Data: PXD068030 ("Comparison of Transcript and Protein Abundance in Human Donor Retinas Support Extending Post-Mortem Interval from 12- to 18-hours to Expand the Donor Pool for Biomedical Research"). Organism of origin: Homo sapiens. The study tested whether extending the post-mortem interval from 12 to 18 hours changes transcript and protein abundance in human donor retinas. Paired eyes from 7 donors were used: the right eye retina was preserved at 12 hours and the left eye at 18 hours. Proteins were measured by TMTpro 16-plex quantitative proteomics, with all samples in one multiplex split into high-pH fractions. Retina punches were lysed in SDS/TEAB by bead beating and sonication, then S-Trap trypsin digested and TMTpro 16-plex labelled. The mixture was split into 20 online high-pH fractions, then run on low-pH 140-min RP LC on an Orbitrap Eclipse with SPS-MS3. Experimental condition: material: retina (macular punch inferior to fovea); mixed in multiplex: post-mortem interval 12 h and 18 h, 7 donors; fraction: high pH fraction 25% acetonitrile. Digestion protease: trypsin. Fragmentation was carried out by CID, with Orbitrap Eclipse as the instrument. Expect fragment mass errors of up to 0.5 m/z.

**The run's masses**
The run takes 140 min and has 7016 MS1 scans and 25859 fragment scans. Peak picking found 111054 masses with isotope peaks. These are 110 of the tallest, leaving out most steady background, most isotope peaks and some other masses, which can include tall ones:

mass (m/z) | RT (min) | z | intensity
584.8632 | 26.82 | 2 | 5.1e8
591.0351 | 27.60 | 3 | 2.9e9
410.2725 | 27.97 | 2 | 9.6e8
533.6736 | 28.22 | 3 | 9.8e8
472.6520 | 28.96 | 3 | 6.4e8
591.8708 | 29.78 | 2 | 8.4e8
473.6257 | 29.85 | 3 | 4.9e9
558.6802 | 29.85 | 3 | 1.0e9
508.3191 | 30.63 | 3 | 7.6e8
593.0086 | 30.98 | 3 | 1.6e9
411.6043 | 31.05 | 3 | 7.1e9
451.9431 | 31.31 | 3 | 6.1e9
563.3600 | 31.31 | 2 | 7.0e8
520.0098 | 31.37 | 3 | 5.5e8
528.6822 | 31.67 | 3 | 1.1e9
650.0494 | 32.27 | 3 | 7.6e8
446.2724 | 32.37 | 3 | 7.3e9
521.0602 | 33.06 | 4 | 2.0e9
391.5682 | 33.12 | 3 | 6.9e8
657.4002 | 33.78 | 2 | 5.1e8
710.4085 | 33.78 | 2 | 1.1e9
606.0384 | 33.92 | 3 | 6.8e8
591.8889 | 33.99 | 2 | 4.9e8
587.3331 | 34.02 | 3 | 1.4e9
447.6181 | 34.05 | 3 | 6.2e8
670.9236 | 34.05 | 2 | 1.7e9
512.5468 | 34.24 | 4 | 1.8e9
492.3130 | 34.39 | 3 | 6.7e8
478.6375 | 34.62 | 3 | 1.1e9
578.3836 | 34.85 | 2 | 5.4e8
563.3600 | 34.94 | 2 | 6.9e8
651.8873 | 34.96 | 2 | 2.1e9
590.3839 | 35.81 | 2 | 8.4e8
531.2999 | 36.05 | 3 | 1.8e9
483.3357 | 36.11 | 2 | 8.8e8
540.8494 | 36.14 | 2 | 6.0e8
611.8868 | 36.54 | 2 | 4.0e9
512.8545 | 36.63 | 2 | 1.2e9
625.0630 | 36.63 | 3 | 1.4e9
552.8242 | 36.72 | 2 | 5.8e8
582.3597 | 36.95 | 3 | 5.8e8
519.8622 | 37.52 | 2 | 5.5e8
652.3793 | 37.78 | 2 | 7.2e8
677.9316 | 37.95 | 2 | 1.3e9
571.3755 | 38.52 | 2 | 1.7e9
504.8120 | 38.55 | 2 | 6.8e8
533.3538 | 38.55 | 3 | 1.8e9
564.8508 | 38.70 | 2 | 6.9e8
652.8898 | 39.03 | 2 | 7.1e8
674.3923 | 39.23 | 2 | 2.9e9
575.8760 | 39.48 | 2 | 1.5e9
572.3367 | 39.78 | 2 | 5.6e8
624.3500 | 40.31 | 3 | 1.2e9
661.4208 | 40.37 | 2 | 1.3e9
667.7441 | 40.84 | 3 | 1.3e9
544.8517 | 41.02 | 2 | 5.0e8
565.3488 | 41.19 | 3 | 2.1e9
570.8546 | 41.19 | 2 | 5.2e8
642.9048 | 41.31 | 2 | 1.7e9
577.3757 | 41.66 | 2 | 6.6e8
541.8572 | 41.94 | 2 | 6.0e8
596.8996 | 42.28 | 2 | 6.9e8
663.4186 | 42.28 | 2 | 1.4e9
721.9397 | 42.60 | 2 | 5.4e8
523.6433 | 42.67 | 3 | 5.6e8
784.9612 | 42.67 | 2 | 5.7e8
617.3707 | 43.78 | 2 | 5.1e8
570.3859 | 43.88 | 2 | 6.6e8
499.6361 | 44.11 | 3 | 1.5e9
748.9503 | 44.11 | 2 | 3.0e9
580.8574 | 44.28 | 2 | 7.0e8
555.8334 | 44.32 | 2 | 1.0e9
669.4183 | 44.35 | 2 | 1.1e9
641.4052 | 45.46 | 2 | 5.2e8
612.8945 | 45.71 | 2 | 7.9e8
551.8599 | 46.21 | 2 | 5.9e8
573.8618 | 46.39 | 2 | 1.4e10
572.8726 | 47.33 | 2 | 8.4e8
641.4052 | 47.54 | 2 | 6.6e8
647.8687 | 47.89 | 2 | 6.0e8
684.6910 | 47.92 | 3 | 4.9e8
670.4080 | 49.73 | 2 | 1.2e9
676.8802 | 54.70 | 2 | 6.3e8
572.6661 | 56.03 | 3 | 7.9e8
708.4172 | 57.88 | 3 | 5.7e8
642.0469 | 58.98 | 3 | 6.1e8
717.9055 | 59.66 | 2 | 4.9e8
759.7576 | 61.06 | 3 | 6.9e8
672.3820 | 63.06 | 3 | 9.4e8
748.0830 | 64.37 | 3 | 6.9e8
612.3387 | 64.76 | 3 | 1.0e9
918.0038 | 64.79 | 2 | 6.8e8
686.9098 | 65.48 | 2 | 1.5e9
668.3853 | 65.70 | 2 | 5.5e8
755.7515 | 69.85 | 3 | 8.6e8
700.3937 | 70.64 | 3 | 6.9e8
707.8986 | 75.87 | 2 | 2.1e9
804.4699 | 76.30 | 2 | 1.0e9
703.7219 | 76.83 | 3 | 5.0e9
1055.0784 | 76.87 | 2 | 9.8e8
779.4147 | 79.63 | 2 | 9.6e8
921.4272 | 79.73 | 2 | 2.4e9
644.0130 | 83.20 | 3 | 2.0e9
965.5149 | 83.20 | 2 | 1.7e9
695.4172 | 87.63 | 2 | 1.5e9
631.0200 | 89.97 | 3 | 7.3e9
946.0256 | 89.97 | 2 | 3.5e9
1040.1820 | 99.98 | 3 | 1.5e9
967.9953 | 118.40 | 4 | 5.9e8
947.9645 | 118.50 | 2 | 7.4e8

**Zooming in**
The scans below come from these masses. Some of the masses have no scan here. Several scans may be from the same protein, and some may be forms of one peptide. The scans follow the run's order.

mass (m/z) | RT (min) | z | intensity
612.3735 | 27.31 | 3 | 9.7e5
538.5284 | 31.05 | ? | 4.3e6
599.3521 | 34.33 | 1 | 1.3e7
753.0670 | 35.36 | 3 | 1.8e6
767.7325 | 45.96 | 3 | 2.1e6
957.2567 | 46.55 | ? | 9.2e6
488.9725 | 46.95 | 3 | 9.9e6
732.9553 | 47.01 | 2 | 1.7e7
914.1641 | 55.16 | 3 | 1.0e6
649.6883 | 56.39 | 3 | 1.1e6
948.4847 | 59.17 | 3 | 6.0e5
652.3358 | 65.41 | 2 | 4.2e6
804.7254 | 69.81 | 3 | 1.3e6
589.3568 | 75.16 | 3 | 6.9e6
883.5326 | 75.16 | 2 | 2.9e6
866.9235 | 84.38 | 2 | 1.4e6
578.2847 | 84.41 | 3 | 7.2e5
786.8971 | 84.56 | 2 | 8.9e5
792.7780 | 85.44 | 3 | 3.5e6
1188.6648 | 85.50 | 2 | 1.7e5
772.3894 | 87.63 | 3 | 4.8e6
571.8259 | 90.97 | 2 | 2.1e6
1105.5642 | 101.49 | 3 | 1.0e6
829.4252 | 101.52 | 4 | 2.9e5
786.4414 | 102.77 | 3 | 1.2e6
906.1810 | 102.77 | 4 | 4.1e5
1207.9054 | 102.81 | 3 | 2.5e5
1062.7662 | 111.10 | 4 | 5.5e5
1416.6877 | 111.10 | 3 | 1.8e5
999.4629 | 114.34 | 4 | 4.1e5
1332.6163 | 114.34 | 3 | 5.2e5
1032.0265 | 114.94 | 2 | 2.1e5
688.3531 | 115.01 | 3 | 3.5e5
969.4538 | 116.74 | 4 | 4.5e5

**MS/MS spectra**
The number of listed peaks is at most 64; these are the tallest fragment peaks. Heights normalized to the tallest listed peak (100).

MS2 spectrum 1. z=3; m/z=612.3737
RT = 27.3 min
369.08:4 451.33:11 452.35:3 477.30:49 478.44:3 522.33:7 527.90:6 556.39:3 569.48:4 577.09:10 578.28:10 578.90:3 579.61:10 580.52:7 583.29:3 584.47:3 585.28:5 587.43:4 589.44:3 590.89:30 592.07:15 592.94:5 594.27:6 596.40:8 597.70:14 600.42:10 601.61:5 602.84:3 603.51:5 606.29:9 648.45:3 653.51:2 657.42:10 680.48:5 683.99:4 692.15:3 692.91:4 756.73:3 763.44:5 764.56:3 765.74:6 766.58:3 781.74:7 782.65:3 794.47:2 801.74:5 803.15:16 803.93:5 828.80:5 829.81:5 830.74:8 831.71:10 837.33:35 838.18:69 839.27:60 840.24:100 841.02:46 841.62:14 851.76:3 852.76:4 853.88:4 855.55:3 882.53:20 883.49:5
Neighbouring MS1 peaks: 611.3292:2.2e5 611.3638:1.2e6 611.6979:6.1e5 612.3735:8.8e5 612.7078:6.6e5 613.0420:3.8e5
First choice: (+304.21)-K(+304.21)TN(+0.98)TTASAK(+304.21) (98%)
Labelled peaks:
y1 451.33
y2 522.33
y4 680.48
y6 882.53
b3^2+ 477.30
b5^2+ 578.28
b7^2+ 657.42
b8^2+ 692.91
y1 isotope 452.35
y6 isotope 883.49

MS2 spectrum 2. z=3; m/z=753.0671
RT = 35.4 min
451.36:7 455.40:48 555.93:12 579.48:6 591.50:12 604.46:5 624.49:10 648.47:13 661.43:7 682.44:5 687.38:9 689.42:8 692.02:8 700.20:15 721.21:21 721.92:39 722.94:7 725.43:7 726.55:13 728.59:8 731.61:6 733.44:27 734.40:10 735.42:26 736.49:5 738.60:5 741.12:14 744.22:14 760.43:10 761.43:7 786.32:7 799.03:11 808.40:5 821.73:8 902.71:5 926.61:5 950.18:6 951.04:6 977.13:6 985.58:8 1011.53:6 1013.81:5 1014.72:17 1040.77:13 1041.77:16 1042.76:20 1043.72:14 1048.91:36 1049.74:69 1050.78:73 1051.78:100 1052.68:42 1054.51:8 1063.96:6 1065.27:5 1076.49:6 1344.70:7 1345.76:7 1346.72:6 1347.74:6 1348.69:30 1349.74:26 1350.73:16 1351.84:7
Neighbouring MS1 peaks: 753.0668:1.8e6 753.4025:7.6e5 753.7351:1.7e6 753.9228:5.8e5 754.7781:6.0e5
First choice: (+304.21)-K(+304.21)GDSNANSDVC(+57.02)AAALR (99%)
Labelled peaks:
y6 661.43
y7 760.43
y10 1076.49
y13 1348.69
b3^2+ 455.40
b5^2+ 555.93
b6^2+ 591.50
b7^2+ 648.47
b8^2+ 692.02
b10^2+ 799.03
b13^2+ 950.18
b14^2+ 985.58
y7 isotope 761.43
y13 isotope 1349.74

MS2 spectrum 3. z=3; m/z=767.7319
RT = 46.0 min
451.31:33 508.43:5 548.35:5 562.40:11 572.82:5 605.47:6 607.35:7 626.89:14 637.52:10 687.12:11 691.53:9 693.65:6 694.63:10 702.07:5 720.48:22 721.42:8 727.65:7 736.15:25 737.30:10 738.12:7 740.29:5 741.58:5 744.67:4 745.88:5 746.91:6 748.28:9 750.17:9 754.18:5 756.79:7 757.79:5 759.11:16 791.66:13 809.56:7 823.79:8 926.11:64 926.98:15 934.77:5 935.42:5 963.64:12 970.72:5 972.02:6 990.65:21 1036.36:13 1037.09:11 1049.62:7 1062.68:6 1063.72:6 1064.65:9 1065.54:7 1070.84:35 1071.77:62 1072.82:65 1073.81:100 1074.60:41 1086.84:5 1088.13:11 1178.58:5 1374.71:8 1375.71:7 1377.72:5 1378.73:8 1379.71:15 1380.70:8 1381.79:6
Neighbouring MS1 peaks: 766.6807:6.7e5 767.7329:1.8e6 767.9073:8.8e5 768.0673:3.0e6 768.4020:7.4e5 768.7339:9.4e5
First choice: (+304.21)-AC(+57.02)ALSIEESC(+57.02)RPGDK(+304.21) (99%)
Labelled peaks:
y1 451.31
y6 1036.36
y7^2+ 562.40
y8^2+ 626.89
y9^2+ 691.53
y10^2+ 748.28
y14^2+ 963.64
b3 607.35
b7 1049.62
b8 1178.58
b14^2+ 926.11
y2-18 548.35
y3-18 605.47
a2 508.43
y4 or b4 720.48
y11^2+ or b11^2+ 791.66

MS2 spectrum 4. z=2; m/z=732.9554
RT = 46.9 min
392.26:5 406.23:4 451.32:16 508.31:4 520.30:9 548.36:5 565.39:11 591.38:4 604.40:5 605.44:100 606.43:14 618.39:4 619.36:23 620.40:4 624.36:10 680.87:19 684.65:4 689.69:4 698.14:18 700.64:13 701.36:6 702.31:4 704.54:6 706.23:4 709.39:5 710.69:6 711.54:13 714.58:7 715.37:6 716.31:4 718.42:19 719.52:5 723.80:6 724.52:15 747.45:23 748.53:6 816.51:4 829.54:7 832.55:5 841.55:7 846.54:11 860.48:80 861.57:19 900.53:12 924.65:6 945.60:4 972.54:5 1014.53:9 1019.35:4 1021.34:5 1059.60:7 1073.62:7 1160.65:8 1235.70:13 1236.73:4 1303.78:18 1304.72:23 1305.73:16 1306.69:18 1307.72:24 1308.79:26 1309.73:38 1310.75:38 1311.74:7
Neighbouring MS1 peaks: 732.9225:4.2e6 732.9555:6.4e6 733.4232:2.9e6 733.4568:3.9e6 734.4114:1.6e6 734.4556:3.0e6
First choice: (+304.21)-TNVQLPGK(+304.21) (99%)
Labelled peaks:
y1 451.32
y2 508.31
y3 605.44
y4 718.42
y5 846.54
y6 945.60
y7 1059.60
b1 406.23
b2 520.30
b3 619.36
b4 747.45
b5 860.48
b7 1014.53
y4-17 701.36
y5-17 829.54
a3 591.38
a5 832.55
y3 isotope 606.43
b3 isotope 620.40
b4 isotope 748.53
b5 isotope 861.57

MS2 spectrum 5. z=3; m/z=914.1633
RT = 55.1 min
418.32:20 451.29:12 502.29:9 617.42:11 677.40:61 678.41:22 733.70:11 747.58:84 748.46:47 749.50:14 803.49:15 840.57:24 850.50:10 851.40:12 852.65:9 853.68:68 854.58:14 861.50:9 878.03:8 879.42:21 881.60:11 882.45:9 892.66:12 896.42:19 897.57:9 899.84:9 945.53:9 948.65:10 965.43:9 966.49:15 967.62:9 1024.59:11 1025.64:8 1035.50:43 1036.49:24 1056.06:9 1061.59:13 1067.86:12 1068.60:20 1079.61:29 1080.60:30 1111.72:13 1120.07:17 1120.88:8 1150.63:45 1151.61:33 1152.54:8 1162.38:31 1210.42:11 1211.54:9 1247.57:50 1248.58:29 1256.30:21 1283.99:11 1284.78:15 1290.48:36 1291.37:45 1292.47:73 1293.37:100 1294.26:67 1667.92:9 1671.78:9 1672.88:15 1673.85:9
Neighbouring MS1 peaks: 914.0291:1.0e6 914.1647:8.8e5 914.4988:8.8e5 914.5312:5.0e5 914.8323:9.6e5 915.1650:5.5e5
First choice: (+304.21)-LTSPAASEK(+304.21)PDLAGYEAQGAR (98%)
Labelled peaks:
y5 502.29
y8 851.40
y10 1035.50
y11 1150.63
y12 1247.57
y13^2+ 840.57
y15^2+ 948.65
y18^2+ 1067.86
y20^2+ 1162.38
b1 418.32
b8 1061.59
b9^2+ 747.58
b11^2+ 853.68
b13^2+ 945.53
b15^2+ 1056.06
b16^2+ 1120.07
b20^2+ 1283.99
y10 isotope 1036.49
y11 isotope 1151.61
y12 isotope 1248.58

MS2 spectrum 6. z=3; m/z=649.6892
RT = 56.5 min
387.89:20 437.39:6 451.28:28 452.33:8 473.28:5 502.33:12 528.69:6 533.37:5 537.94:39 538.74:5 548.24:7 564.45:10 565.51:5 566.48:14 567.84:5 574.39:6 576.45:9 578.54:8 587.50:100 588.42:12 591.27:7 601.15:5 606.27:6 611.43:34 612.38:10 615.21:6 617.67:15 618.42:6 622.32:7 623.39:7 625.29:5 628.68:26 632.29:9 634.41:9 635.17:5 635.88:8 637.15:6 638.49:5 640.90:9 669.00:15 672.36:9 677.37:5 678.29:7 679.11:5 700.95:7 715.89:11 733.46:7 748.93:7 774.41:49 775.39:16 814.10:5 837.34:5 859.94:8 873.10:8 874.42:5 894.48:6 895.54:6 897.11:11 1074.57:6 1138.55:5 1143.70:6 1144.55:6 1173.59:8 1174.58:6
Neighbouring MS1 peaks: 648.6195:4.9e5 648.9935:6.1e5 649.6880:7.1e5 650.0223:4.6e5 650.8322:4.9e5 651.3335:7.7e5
First choice: (+304.21)-LVNAN(+0.98)GEAVYC(+57.02)K(+304.21) (70%) / (+304.21)-LVN(+0.98)ANGEAVYC(+57.02)K(+304.21) (30%)
The fragments leave the site open.
Labelled peaks for the leading candidate:
y1 451.28
y2 611.43
y3 774.41
y3^2+ 387.89
y10^2+ 715.89
b6 874.42
b7^2+ 502.33
b8 1074.57
b8^2+ 537.94
b9 1173.59
b9^2+ 587.50
b10^2+ 669.00
b11^2+ 748.93
y1 isotope 452.33
y2 isotope 612.38
y3 isotope 775.39
b9 isotope 1174.58

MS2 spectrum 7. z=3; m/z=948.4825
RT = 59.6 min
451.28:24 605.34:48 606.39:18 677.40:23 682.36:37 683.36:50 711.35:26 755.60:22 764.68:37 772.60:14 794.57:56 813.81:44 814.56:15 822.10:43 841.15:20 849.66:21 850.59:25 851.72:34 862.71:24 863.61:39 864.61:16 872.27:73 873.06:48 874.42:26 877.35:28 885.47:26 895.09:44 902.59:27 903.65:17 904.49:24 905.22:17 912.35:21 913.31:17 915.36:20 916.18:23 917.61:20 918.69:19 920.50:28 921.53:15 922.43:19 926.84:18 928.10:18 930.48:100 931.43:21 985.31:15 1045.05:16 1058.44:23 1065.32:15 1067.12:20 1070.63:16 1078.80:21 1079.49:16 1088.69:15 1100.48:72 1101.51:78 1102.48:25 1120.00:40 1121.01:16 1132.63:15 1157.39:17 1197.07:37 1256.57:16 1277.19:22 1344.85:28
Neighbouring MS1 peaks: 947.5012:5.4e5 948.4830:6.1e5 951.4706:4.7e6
First choice: (+304.21)-LHISPSN(+0.98)MTNQNTPEYMEK(+304.21) (35%) / (+304.21)-LHISPSNMTN(+0.98)QNTPEYMEK(+304.21) (35%) / (+304.21)-LHISPSNMTNQN(+0.98)TPEYMEK(+304.21) (15%) / (+304.21)-LHISPSNMTNQ(+0.98)NTPEYMEK(+304.21) (5%)
The fragments leave the site open.
Labelled peaks for the leading candidate:
y1 451.28
y3 711.35
y4 874.42
y6 1100.48
y12^2+ 895.09
y15^2+ 1045.05
y16^2+ 1088.69
b11^2+ 764.68
b12^2+ 822.10
b13^2+ 872.27
b16^2+ 1067.12
b17^2+ 1132.63
b18^2+ 1197.07
b13-18^2+ 863.61
b15^2+ or y5-18 985.31

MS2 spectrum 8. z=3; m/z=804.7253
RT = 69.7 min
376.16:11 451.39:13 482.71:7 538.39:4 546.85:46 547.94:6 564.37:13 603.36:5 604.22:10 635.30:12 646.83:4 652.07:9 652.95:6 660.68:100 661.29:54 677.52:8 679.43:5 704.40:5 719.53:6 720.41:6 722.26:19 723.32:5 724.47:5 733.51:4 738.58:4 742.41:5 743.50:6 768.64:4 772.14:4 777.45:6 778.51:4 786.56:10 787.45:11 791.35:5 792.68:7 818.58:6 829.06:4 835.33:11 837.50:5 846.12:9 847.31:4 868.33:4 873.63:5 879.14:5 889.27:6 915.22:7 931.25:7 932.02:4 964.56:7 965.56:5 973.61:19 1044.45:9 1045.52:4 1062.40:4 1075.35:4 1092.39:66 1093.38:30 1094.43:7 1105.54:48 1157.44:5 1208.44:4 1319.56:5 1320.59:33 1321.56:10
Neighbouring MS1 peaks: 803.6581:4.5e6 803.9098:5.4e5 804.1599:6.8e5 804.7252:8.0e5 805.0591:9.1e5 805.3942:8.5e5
First choice: (+304.21)-QAMSLEENLPC(+57.02)ISC(+57.02)VSNR (90%)
Labelled peaks:
y3 376.16
y7 835.33
y9 1092.39
y9^2+ 546.85
y10^2+ 603.36
y11 1319.56
b6 964.56
b8^2+ 604.22
b9 1320.59
b9^2+ 661.29
b16^2+ 1062.40
b3 or y5 635.30
y6 or b4 722.26
b12^2+ or y14^2+ 846.12
b6 isotope 965.56
b9 isotope 1321.56

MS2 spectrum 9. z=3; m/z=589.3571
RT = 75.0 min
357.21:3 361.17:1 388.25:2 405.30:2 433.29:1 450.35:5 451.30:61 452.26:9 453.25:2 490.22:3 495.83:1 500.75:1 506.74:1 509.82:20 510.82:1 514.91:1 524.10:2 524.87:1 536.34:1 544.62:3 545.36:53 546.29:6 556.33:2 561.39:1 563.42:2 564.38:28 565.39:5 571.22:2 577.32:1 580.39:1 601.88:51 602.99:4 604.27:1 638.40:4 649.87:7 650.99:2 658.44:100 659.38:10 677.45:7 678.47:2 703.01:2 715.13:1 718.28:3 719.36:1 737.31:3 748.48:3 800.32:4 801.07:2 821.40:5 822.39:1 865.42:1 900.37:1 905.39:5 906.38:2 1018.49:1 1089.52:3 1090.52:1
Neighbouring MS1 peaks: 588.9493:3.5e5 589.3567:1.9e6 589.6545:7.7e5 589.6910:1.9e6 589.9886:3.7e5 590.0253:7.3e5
First choice: (+304.21)-ALDEGDIALLK(+304.21) (99%)
Labelled peaks:
y1 451.30
y2 564.38
y3 677.45
y4 748.48
b6 905.39
b7^2+ 509.82
b8 1089.52
b8^2+ 545.36
b9^2+ 601.88
b10^2+ 658.44
y1 isotope 452.26
y2 isotope 565.39
y3 isotope 678.47
b6 isotope 906.38
b8 isotope 1090.52

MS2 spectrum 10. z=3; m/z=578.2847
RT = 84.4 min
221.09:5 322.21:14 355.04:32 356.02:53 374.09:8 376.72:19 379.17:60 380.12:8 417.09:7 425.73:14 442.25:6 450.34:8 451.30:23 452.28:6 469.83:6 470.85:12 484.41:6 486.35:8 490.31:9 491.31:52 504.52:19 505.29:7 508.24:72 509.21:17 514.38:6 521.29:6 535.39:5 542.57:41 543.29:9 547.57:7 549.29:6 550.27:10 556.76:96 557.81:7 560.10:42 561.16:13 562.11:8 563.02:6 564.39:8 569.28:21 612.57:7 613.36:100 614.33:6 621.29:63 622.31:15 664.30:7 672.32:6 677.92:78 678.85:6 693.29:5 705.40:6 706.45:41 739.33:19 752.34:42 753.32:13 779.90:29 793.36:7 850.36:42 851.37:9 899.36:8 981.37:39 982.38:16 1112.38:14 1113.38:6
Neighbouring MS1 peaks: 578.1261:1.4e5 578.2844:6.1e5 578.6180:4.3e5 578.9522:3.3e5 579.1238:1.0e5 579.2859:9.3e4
First choice: (+304.21)-MLDEGMMLEGFR (99%)
Labelled peaks:
y2 322.21
y3 379.17
y4 508.24
y5 621.29
y6 752.34
y6^2+ 376.72
y7^2+ 442.25
y8^2+ 470.85
y9^2+ 535.39
b2 549.29
b3 664.30
b4 793.36
b5 850.36
b5^2+ 425.73
b6 981.37
b6^2+ 491.31
b7 1112.38
b7^2+ 556.76
b8^2+ 613.36
b9^2+ 677.92
b10^2+ 706.45
b11^2+ 779.90
a2 521.29
y3 isotope 380.12
y4 isotope 509.21
y5 isotope 622.31
y6 isotope 753.32
b5 isotope 851.37
b6 isotope 982.38
b7 isotope 1113.38

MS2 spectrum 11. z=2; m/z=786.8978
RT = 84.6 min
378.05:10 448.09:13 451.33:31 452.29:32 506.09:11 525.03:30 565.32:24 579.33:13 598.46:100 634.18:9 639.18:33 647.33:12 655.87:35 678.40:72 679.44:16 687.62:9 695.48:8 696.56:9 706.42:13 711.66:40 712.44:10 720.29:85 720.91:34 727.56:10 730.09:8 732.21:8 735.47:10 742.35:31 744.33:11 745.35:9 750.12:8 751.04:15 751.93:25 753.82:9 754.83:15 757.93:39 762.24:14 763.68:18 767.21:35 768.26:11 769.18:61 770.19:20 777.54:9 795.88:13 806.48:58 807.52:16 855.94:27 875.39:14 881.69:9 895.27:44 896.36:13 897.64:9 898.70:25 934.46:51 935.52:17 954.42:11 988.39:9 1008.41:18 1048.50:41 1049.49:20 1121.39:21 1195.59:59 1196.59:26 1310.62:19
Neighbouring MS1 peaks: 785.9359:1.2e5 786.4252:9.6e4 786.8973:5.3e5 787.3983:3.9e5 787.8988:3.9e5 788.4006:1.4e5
First choice: (+304.21)-FLLQQNFDED (99%)
Labelled peaks:
y3 378.05
y4 525.03
y5 639.18
y6 767.21
y7 895.27
y8 1008.41
y9 1121.39
b1 452.29
b2 565.32
b3 678.40
b4 806.48
b5 934.46
b6 1048.50
b7 1195.59
b8 1310.62
b3 isotope 679.44
y6 isotope 768.26
b4 isotope 807.52
y7 isotope 896.36
b5 isotope 935.52
b6 isotope 1049.49
b7 isotope 1196.59

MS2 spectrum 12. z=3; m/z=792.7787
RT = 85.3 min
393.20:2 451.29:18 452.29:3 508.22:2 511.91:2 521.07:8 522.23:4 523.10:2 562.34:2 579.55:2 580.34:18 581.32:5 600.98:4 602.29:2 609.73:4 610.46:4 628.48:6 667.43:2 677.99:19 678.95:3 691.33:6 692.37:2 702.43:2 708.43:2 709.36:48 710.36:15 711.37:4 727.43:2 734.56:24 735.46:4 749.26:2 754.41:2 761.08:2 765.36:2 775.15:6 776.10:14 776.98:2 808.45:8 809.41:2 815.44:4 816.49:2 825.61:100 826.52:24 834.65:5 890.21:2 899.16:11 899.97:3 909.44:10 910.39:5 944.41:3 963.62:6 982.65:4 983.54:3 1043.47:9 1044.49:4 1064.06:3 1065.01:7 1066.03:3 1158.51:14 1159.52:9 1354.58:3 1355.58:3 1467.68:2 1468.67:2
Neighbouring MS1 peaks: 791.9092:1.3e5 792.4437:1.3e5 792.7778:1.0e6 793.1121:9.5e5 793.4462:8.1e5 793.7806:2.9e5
First choice: (+304.21)-YYAIEVDPVLTVEEK(+304.21) (99%)
Labelled peaks:
y1 451.29
y2 580.34
y3 709.36
y4 808.45
y5 909.44
y8^2+ 609.73
y9^2+ 667.43
b3 702.43
b4 815.44
b5 944.41
b6 1043.47
b7 1158.51
b8^2+ 628.48
b9 1354.58
b9^2+ 677.99
b10 1467.68
b10^2+ 734.56
b13^2+ 899.16
b14^2+ 963.62
y2-18 562.34
y3-18 691.33
b11-18^2+ 776.10
b12-18^2+ 825.61
y1 isotope 452.29
y2 isotope 581.32
y3 isotope 710.36
y4 isotope 809.41
b4 isotope 816.49
y5 isotope 910.39
b6 isotope 1044.49
b7 isotope 1159.52
b9 isotope 1355.58
b10 isotope 1468.67

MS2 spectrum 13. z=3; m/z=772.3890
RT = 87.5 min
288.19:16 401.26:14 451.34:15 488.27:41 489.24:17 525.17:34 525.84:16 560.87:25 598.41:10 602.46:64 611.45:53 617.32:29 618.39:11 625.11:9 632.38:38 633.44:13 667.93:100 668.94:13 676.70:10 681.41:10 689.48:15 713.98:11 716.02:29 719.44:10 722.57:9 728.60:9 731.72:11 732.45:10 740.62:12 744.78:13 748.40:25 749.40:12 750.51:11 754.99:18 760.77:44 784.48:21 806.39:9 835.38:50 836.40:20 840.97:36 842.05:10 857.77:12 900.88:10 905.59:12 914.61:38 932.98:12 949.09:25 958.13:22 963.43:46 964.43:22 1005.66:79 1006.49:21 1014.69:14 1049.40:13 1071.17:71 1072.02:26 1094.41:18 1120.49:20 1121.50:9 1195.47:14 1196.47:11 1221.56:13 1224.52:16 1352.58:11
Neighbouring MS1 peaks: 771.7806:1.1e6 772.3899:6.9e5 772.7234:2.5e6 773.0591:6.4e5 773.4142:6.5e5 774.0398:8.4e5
First choice: (+304.21)-DVLSSNEATMQSMESLLR (99%)
Labelled peaks:
y2 288.19
y3 401.26
y4 488.27
y5 617.32
y6 748.40
y7 835.38
y8 963.43
y9 1094.41
y10 1195.47
y10^2+ 598.41
b3 632.38
b4 719.44
b5 806.39
b7 1049.40
b8 1120.49
b9 1221.56
b9^2+ 611.45
b10 1352.58
b10^2+ 676.70
b12^2+ 784.48
b14^2+ 914.61
b15^2+ 958.13
b16^2+ 1014.69
b17^2+ 1071.17
y12-18^2+ 689.48
b9-18^2+ 602.46
b10-18^2+ 667.93
b13-18^2+ 840.97
b14-18^2+ 905.59
b16-18^2+ 1005.66
y4 isotope 489.24
y5 isotope 618.39
b3 isotope 633.44
y6 isotope 749.40
y7 isotope 836.40
y8 isotope 964.43
b8 isotope 1121.50
y10 isotope 1196.47

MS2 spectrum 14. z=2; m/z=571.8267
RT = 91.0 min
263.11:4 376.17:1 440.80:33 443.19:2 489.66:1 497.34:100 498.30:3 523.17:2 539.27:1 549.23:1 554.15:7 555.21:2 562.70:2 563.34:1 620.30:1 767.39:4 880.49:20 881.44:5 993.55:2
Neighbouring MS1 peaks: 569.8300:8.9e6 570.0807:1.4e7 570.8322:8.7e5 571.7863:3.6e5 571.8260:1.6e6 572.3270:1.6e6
First choice: (+304.21)-AVEYLLM (90%)
Labelled peaks:
y2 263.11
y4 539.27
b5 880.49
b6 993.55
precursor-18^2+ 562.70
b5 isotope 881.44

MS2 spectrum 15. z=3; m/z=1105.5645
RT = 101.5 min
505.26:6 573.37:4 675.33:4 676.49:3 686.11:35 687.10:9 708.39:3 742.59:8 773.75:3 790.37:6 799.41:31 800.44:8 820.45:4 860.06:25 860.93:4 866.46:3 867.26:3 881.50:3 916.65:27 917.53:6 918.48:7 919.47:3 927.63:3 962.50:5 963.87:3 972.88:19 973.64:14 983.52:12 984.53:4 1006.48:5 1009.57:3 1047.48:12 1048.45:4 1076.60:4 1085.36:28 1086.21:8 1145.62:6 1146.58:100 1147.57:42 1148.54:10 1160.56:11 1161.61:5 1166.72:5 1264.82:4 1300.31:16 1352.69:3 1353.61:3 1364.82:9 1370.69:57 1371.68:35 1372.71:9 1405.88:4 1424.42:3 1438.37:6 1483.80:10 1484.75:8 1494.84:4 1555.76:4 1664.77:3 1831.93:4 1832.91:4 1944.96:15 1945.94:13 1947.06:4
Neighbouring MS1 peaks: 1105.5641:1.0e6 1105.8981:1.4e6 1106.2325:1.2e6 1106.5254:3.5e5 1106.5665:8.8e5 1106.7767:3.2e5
First choice: (+304.21)-ESGLEYYPPSQYLLPILEQDGIENSR (99%)
Labelled peaks:
y4 505.26
y6 675.33
y7 790.37
y8 918.48
y9 1047.48
y10 1160.56
y12 1370.69
y12^2+ 686.11
y13 1483.80
y13^2+ 742.59
y14^2+ 799.41
y19^2+ 1085.36
y20^2+ 1166.72
b5 820.45
b6 983.52
b7 1146.58
b11 1555.76
b12^2+ 860.06
b13 1831.93
b13^2+ 916.65
b14 1944.96
b14^2+ 972.88
b22^2+ 1405.88
y12-18 1352.69
y12-17 1353.61
y8 isotope 919.47
b6 isotope 984.53
y9 isotope 1048.45
b7 isotope 1147.57
y10 isotope 1161.61
y12 isotope 1371.68
y13 isotope 1484.75
b13 isotope 1832.91
b14 isotope 1945.94

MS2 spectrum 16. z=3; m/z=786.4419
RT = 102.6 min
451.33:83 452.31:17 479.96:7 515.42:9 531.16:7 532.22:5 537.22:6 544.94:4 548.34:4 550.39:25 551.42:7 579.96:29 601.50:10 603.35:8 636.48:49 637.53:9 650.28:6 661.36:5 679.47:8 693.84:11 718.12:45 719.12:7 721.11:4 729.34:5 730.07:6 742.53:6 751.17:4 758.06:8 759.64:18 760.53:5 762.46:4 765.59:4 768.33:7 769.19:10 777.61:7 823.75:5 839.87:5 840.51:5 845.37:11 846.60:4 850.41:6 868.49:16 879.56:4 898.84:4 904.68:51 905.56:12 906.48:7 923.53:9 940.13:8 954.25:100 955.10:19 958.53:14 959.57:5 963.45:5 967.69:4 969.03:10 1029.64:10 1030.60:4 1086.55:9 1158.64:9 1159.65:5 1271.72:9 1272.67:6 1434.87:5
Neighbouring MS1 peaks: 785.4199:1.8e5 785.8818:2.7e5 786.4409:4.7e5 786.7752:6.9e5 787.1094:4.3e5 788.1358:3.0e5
First choice: (+304.21)-DLQLALAELYEDEVK(+304.21) (99%)
Labelled peaks:
y1 451.33
y2 550.39
y3 679.47
y5 923.53
y6 1086.55
b5 845.37
b6 958.53
b7 1029.64
b7^2+ 515.42
b8 1158.64
b8^2+ 579.96
b9 1271.72
b9^2+ 636.48
b10 1434.87
b10^2+ 718.12
b13^2+ 904.68
b14^2+ 954.25
y1 isotope 452.31
y2 isotope 551.42
b6 isotope 959.57
b7 isotope 1030.60
b8 isotope 1159.65
b9 isotope 1272.67

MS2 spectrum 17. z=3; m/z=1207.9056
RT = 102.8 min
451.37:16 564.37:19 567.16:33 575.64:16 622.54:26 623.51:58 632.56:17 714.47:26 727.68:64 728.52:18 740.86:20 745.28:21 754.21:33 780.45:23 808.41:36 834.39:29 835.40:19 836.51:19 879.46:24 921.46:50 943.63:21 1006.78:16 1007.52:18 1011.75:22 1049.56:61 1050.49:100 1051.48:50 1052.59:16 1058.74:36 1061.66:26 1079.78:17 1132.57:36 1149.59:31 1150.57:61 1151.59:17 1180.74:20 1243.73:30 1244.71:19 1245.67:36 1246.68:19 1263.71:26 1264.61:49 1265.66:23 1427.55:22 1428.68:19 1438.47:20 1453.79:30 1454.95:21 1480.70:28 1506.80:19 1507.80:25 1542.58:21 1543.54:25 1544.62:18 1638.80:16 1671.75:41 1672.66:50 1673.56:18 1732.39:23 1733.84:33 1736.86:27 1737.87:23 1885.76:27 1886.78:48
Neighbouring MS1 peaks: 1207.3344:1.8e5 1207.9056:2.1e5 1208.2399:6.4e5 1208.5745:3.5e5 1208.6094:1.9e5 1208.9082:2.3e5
First choice: (+304.21)-TTEATLQTIQDMVTIEDYDVSEC(+57.02)FQHSR (99%)
Labelled peaks:
y6 834.39
y8 1050.49
y9 1149.59
y10 1264.61
y11 1427.55
y11^2+ 714.47
y12 1542.58
y13 1671.75
y15 1885.76
y15^2+ 943.63
y17^2+ 1058.74
b5 808.41
b6 921.46
b7 1049.56
b8 1150.57
b9 1263.71
b11 1506.80
b13 1736.86
b8-18 1132.57
b9-18 1245.67
a5 780.45
b9^2+ or y10^2+ 632.56
y6 isotope 835.40
y8 isotope 1051.48
b8 isotope 1151.59
y10 isotope 1265.66
y11 isotope 1428.68
y12 isotope 1543.54
b13 isotope 1737.87

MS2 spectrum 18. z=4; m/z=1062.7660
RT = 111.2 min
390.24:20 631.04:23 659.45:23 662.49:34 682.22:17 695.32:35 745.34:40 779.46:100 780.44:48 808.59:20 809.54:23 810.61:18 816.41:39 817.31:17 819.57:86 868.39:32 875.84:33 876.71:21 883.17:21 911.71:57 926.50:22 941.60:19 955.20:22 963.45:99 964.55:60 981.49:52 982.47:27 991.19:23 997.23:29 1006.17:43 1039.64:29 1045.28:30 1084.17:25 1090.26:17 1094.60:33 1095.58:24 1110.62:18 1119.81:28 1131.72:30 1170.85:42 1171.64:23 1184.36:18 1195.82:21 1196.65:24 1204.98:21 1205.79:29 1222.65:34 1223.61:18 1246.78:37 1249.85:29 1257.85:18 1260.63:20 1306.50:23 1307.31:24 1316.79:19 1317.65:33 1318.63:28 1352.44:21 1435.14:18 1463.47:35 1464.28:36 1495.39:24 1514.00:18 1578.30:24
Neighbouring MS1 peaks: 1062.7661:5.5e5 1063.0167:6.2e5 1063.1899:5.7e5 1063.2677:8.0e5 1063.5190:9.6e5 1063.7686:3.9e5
First choice: (+304.21)-EDSTMILQTGQEIMELDTSGFATQGPTVFAGNIGDNR (99%)
Labelled peaks:
y7 745.34
y8 816.41
y9 963.45
y12 1260.63
y12^2+ 631.04
y13 1317.65
y13^2+ 659.45
y16^2+ 809.54
y17^2+ 883.17
y18^2+ 911.71
y19^2+ 955.20
y22^2+ 1119.81
y23^2+ 1184.36
y24^2+ 1249.85
y27^2+ 1435.14
y28^2+ 1463.47
y29^2+ 1514.00
b5 868.39
b6 981.49
b7 1094.60
b8 1222.65
b12^2+ 819.57
b14^2+ 941.60
b18^2+ 1170.85
y22-18^2+ 1110.62
b21-18^2+ 1307.31
y8 isotope 817.31
y9 isotope 964.55
b6 isotope 982.47
b7 isotope 1095.58
b8 isotope 1223.61
y13 isotope 1318.63

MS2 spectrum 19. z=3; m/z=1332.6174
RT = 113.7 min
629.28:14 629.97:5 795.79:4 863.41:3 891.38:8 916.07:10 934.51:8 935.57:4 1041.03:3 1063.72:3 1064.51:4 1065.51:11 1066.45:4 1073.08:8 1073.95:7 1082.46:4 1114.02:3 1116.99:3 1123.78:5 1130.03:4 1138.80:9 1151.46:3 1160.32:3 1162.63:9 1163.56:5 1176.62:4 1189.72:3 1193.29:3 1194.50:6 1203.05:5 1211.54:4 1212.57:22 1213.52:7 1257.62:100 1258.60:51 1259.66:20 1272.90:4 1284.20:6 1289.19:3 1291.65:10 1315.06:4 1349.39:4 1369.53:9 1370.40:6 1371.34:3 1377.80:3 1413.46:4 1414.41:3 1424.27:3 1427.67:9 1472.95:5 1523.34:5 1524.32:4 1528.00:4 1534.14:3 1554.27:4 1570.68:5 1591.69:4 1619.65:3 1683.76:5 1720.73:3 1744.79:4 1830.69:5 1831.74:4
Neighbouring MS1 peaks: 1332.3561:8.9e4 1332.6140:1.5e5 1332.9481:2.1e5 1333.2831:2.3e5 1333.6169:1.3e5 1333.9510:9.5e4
First choice: (+304.21)-AAGDDEAMFIDENFC(+57.02)TALEYGLPPTAGWGMGIDR as its M+1 isotope (90%)
Labelled peaks:
y8 891.38
y12 1257.62
y12^2+ 629.28
y14 1427.67
b6 863.41
b7 934.51
b8 1065.51
b9 1212.57
b13 1683.76
b14 1830.69
b14^2+ 916.07
b18^2+ 1138.80
b19^2+ 1203.05
b22^2+ 1369.53
b17-18^2+ 1073.08
b7 isotope 935.57
b8 isotope 1066.45
y12 isotope 1258.60
b14 isotope 1831.74

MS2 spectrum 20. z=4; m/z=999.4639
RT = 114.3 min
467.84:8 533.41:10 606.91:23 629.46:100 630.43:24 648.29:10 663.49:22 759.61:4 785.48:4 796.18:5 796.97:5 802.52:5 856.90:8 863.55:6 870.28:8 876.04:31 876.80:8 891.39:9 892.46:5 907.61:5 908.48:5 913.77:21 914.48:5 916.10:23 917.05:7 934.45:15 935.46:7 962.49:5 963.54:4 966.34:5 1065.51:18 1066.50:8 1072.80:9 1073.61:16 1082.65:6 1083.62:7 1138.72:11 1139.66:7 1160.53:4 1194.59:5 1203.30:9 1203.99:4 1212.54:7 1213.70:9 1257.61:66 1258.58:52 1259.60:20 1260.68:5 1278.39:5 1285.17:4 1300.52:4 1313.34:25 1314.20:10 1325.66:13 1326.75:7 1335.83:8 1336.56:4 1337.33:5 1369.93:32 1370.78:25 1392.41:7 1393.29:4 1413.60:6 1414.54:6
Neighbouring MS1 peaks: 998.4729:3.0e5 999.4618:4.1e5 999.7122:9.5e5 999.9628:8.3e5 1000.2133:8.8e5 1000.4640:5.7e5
First choice: (+304.21)-AAGDDEAMFIDENFC(+57.02)TALEYGLPPTAGWGMGIDR (90%)
Labelled peaks:
y6 648.29
y8 891.39
y9 962.49
y11 1160.53
y12 1257.61
y12^2+ 629.46
y22^2+ 1213.70
y24^2+ 1335.83
b6 863.55
b7 934.45
b8 1065.51
b8^2+ 533.41
b9 1212.54
b9^2+ 606.91
b10 1325.66
b10^2+ 663.49
b14^2+ 916.10
b18^2+ 1138.72
b19^2+ 1203.30
b21^2+ 1313.34
b22^2+ 1369.93
y8 isotope 892.46
b7 isotope 935.46
b8 isotope 1066.50
y12 isotope 1258.58
b10 isotope 1326.75

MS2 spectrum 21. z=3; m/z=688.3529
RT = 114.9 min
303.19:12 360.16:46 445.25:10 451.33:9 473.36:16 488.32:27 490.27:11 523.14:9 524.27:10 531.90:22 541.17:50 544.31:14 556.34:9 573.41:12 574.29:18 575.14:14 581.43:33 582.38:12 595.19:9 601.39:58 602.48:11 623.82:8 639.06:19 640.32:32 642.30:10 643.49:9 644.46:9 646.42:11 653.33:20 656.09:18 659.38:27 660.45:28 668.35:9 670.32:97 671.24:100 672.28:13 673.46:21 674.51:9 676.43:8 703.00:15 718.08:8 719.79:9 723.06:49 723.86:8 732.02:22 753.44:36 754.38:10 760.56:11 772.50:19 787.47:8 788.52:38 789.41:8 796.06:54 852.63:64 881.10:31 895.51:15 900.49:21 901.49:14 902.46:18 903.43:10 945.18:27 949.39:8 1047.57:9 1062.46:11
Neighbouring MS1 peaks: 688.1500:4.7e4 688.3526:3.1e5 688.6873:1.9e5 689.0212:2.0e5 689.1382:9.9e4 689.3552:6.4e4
First choice: (+304.21)-AC(+47.98)LIFFDEIDAIGGAR (85%)
Labelled peaks:
y3 303.19
y4 360.16
y5 473.36
y6 544.31
y7 659.38
y8 772.50
y9^2+ 451.33
y12^2+ 656.09
b3 640.32
b4 753.44
b5 900.49
b6 1047.57
b8^2+ 646.42
b9^2+ 703.00
b11^2+ 796.06
b12^2+ 852.63
b13^2+ 881.10
b15^2+ 945.18
y7-17 642.30
b4 isotope 754.38

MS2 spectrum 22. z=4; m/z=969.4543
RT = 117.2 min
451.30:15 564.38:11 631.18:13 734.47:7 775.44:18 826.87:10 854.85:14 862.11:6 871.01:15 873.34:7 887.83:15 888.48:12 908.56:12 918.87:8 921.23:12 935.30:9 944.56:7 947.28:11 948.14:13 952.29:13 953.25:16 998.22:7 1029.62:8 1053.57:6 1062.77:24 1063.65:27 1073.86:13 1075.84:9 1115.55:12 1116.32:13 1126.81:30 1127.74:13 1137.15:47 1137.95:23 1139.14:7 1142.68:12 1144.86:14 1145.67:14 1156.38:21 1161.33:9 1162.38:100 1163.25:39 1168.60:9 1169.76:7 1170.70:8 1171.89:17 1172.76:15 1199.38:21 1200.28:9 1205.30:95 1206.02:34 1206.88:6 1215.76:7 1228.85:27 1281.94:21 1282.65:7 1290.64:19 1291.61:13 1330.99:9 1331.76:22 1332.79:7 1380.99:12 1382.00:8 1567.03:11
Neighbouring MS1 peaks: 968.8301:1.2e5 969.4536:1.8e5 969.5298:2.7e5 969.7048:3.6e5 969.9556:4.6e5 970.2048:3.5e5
First choice: (+304.21)-GSDWLGDQDAIHYMTEQAPAAVVELENYGM(+15.99)PF (70%) / (+304.21)-GSDWLGDQDAIHYMTEQAPAAVVELENYGMP(+15.99)F (10%)
The fragments leave the site open.
Labelled peaks for the leading candidate:
y7 873.34
y9 1115.55
b3 564.38
b15^2+ 998.22
b16^2+ 1062.77
b17^2+ 1126.81
b18^2+ 1162.38
b21^2+ 1281.94
b22^2+ 1330.99
b23^2+ 1380.99
b16-18^2+ 1053.57

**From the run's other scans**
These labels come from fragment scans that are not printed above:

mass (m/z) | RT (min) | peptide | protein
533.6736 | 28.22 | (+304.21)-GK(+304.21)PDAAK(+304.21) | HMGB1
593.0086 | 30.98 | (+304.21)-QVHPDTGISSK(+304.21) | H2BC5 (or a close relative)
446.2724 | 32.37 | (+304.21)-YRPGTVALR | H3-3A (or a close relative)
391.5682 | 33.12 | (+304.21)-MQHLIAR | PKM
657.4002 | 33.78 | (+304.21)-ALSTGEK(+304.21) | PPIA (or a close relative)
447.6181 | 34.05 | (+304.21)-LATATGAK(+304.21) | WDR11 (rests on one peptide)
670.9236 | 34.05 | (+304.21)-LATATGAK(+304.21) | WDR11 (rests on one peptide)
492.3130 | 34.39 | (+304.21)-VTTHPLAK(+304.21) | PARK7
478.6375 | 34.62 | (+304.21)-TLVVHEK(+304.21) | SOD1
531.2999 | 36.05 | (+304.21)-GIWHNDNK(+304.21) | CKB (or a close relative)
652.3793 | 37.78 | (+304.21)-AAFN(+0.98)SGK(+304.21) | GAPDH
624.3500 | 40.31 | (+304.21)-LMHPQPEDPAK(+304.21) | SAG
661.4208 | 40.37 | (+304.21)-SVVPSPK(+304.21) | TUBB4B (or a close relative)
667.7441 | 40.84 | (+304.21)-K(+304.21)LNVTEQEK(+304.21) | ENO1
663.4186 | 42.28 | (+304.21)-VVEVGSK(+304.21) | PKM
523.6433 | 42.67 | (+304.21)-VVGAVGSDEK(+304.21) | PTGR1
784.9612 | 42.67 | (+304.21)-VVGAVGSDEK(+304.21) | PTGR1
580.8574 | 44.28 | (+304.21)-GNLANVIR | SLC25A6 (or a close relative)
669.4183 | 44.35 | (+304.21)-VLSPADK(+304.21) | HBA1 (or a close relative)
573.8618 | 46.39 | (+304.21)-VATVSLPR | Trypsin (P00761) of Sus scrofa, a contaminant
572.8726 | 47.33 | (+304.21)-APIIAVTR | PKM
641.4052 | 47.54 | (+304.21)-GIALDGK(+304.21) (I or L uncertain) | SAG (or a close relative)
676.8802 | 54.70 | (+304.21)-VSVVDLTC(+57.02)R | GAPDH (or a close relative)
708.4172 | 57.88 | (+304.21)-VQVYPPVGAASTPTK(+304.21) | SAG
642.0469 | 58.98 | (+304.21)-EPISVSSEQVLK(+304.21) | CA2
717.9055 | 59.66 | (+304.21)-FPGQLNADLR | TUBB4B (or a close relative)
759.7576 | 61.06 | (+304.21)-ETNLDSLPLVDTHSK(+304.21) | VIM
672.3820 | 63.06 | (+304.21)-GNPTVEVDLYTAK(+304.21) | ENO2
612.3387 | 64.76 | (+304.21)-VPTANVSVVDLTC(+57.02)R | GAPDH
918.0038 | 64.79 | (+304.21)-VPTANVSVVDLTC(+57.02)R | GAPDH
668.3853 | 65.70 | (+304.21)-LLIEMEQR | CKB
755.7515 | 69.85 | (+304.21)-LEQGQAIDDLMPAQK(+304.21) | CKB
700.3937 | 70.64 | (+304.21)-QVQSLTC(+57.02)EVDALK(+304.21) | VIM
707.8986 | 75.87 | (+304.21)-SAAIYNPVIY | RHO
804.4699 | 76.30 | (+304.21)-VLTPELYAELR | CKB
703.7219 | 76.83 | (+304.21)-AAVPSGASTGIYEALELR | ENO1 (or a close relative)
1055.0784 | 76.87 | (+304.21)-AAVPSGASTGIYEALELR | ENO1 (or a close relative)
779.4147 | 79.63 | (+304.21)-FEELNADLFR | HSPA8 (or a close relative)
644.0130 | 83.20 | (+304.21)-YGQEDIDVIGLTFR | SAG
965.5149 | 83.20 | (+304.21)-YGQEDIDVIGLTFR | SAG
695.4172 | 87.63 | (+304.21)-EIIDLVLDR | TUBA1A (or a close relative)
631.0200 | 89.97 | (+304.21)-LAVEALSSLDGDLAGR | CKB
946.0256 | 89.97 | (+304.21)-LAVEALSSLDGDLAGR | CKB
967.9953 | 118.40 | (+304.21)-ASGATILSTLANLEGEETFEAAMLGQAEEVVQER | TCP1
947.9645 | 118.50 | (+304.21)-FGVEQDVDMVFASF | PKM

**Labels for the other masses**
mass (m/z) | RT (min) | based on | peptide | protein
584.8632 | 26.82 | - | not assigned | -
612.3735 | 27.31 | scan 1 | (+304.21)-K(+304.21)TN(+0.98)TTASAK(+304.21) | TCOF1
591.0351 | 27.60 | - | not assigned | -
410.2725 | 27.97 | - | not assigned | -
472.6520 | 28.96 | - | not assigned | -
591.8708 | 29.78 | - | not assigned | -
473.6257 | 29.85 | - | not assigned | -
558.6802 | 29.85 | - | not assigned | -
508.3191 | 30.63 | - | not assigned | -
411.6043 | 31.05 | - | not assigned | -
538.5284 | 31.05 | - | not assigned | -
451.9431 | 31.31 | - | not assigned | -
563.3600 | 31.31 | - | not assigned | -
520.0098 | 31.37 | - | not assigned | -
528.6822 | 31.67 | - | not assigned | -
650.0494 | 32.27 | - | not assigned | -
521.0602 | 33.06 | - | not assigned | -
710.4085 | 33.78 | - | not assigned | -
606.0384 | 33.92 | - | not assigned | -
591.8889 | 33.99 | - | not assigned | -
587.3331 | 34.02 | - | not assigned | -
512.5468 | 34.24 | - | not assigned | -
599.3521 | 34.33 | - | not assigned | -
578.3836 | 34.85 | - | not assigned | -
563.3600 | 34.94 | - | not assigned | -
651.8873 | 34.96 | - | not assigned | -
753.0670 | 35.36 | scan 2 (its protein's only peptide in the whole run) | (+304.21)-K(+304.21)GDSNANSDVC(+57.02)AAALR | PELP1 (rests on one peptide)
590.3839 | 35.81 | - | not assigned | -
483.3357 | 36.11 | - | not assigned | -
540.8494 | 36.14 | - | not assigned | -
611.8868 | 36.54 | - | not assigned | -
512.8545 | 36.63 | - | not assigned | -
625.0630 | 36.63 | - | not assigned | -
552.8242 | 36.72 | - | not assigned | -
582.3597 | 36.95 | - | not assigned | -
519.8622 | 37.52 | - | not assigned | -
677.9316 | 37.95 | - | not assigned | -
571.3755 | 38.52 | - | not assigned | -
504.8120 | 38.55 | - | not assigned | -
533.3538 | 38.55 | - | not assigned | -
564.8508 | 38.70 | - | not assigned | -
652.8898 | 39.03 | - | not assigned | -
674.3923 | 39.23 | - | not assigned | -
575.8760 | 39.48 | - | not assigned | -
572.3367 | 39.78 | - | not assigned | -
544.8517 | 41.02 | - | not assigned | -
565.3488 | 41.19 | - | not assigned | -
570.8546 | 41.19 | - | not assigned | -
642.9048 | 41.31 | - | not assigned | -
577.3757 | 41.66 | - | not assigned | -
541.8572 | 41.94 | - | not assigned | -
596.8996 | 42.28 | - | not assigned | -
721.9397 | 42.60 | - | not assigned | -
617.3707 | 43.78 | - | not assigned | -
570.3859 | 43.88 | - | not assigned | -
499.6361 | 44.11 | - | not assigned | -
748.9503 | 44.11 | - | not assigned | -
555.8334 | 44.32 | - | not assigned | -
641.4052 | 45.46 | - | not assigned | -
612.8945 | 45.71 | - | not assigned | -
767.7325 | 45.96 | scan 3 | (+304.21)-AC(+57.02)ALSIEESC(+57.02)RPGDK(+304.21) | SDHA
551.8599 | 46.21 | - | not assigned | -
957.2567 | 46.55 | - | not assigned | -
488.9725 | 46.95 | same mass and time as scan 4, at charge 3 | (+304.21)-TNVQLPGK(+304.21) | RDH12
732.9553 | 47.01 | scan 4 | (+304.21)-TNVQLPGK(+304.21) | RDH12
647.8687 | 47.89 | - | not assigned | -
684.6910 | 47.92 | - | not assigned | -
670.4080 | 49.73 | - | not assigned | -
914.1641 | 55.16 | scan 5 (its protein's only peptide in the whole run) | (+304.21)-LTSPAASEK(+304.21)PDLAGYEAQGAR | GPSM1 (rests on one peptide)
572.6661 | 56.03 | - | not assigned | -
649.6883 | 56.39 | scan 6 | (+304.21)-LVNAN(+0.98)GEAVYC(+57.02)K(+304.21) (site uncertain) | CAT
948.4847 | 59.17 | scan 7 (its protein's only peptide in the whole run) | (+304.21)-LHISPSN(+0.98)MTNQNTPEYMEK(+304.21) (site uncertain) | HDAC2 (rests on one peptide)
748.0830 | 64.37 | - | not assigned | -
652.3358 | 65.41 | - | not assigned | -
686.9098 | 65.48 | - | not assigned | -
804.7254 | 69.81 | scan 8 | (+304.21)-QAMSLEENLPC(+57.02)ISC(+57.02)VSNR | PLXNB2
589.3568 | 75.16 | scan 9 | (+304.21)-ALDEGDIALLK(+304.21) | PSMC2
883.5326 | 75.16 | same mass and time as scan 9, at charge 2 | (+304.21)-ALDEGDIALLK(+304.21) | PSMC2
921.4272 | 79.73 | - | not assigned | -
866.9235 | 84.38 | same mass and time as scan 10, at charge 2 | (+304.21)-MLDEGMMLEGFR | CASZ1
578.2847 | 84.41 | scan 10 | (+304.21)-MLDEGMMLEGFR | CASZ1
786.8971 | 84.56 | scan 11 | (+304.21)-FLLQQNFDED | RAD23B
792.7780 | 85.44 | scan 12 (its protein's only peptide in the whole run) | (+304.21)-YYAIEVDPVLTVEEK(+304.21) | NT5C3A (rests on one peptide)
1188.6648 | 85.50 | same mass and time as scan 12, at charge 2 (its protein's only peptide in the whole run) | (+304.21)-YYAIEVDPVLTVEEK(+304.21) | NT5C3A (rests on one peptide)
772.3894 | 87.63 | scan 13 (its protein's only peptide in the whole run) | (+304.21)-DVLSSNEATMQSMESLLR | PDE4DIP (rests on one peptide)
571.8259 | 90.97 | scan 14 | (+304.21)-AVEYLLM | RAD23B
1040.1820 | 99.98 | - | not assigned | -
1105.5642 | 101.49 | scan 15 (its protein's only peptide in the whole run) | (+304.21)-ESGLEYYPPSQYLLPILEQDGIENSR | LRSAM1 (rests on one peptide)
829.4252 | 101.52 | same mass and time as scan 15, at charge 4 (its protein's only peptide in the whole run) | (+304.21)-ESGLEYYPPSQYLLPILEQDGIENSR | LRSAM1 (rests on one peptide)
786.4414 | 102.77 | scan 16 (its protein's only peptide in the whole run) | (+304.21)-DLQLALAELYEDEVK(+304.21) | UBXN2B (rests on one peptide)
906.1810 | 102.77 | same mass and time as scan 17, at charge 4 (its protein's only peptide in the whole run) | (+304.21)-TTEATLQTIQDMVTIEDYDVSEC(+57.02)FQHSR | SRGAP1 (rests on one peptide)
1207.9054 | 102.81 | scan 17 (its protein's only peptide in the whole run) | (+304.21)-TTEATLQTIQDMVTIEDYDVSEC(+57.02)FQHSR | SRGAP1 (rests on one peptide)
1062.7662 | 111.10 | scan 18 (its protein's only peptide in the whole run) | (+304.21)-EDSTMILQTGQEIMELDTSGFATQGPTVFAGNIGDNR | CPSF1 (rests on one peptide)
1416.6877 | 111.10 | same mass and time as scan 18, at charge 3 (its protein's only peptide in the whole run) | (+304.21)-EDSTMILQTGQEIMELDTSGFATQGPTVFAGNIGDNR | CPSF1 (rests on one peptide)
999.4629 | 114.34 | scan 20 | (+304.21)-AAGDDEAMFIDENFC(+57.02)TALEYGLPPTAGWGMGIDR | KARS1
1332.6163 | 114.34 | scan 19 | (+304.21)-AAGDDEAMFIDENFC(+57.02)TALEYGLPPTAGWGMGIDR as its M+1 isotope | KARS1
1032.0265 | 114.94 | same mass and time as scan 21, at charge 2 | (+304.21)-AC(+47.98)LIFFDEIDAIGGAR | PSMC2
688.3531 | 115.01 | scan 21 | (+304.21)-AC(+47.98)LIFFDEIDAIGGAR | PSMC2
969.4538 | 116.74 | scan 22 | (+304.21)-GSDWLGDQDAIHYMTEQAPAAVVELENYGM(+15.99)PF (uncertain) | SDHA, if the peptide is right

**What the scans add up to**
- Scans 9 and 21: 2 peptides of 26S proteasome regulatory subunit 7 (PSMC2, P35998). These scans cover residues 24-34 and 269-284 of its 433 residues.
- Scans 11 and 14: 2 peptides of UV excision repair protein RAD23 homolog B (RAD23B, P54727). These scans cover residues 221-227 and 400-409 of its 409 residues.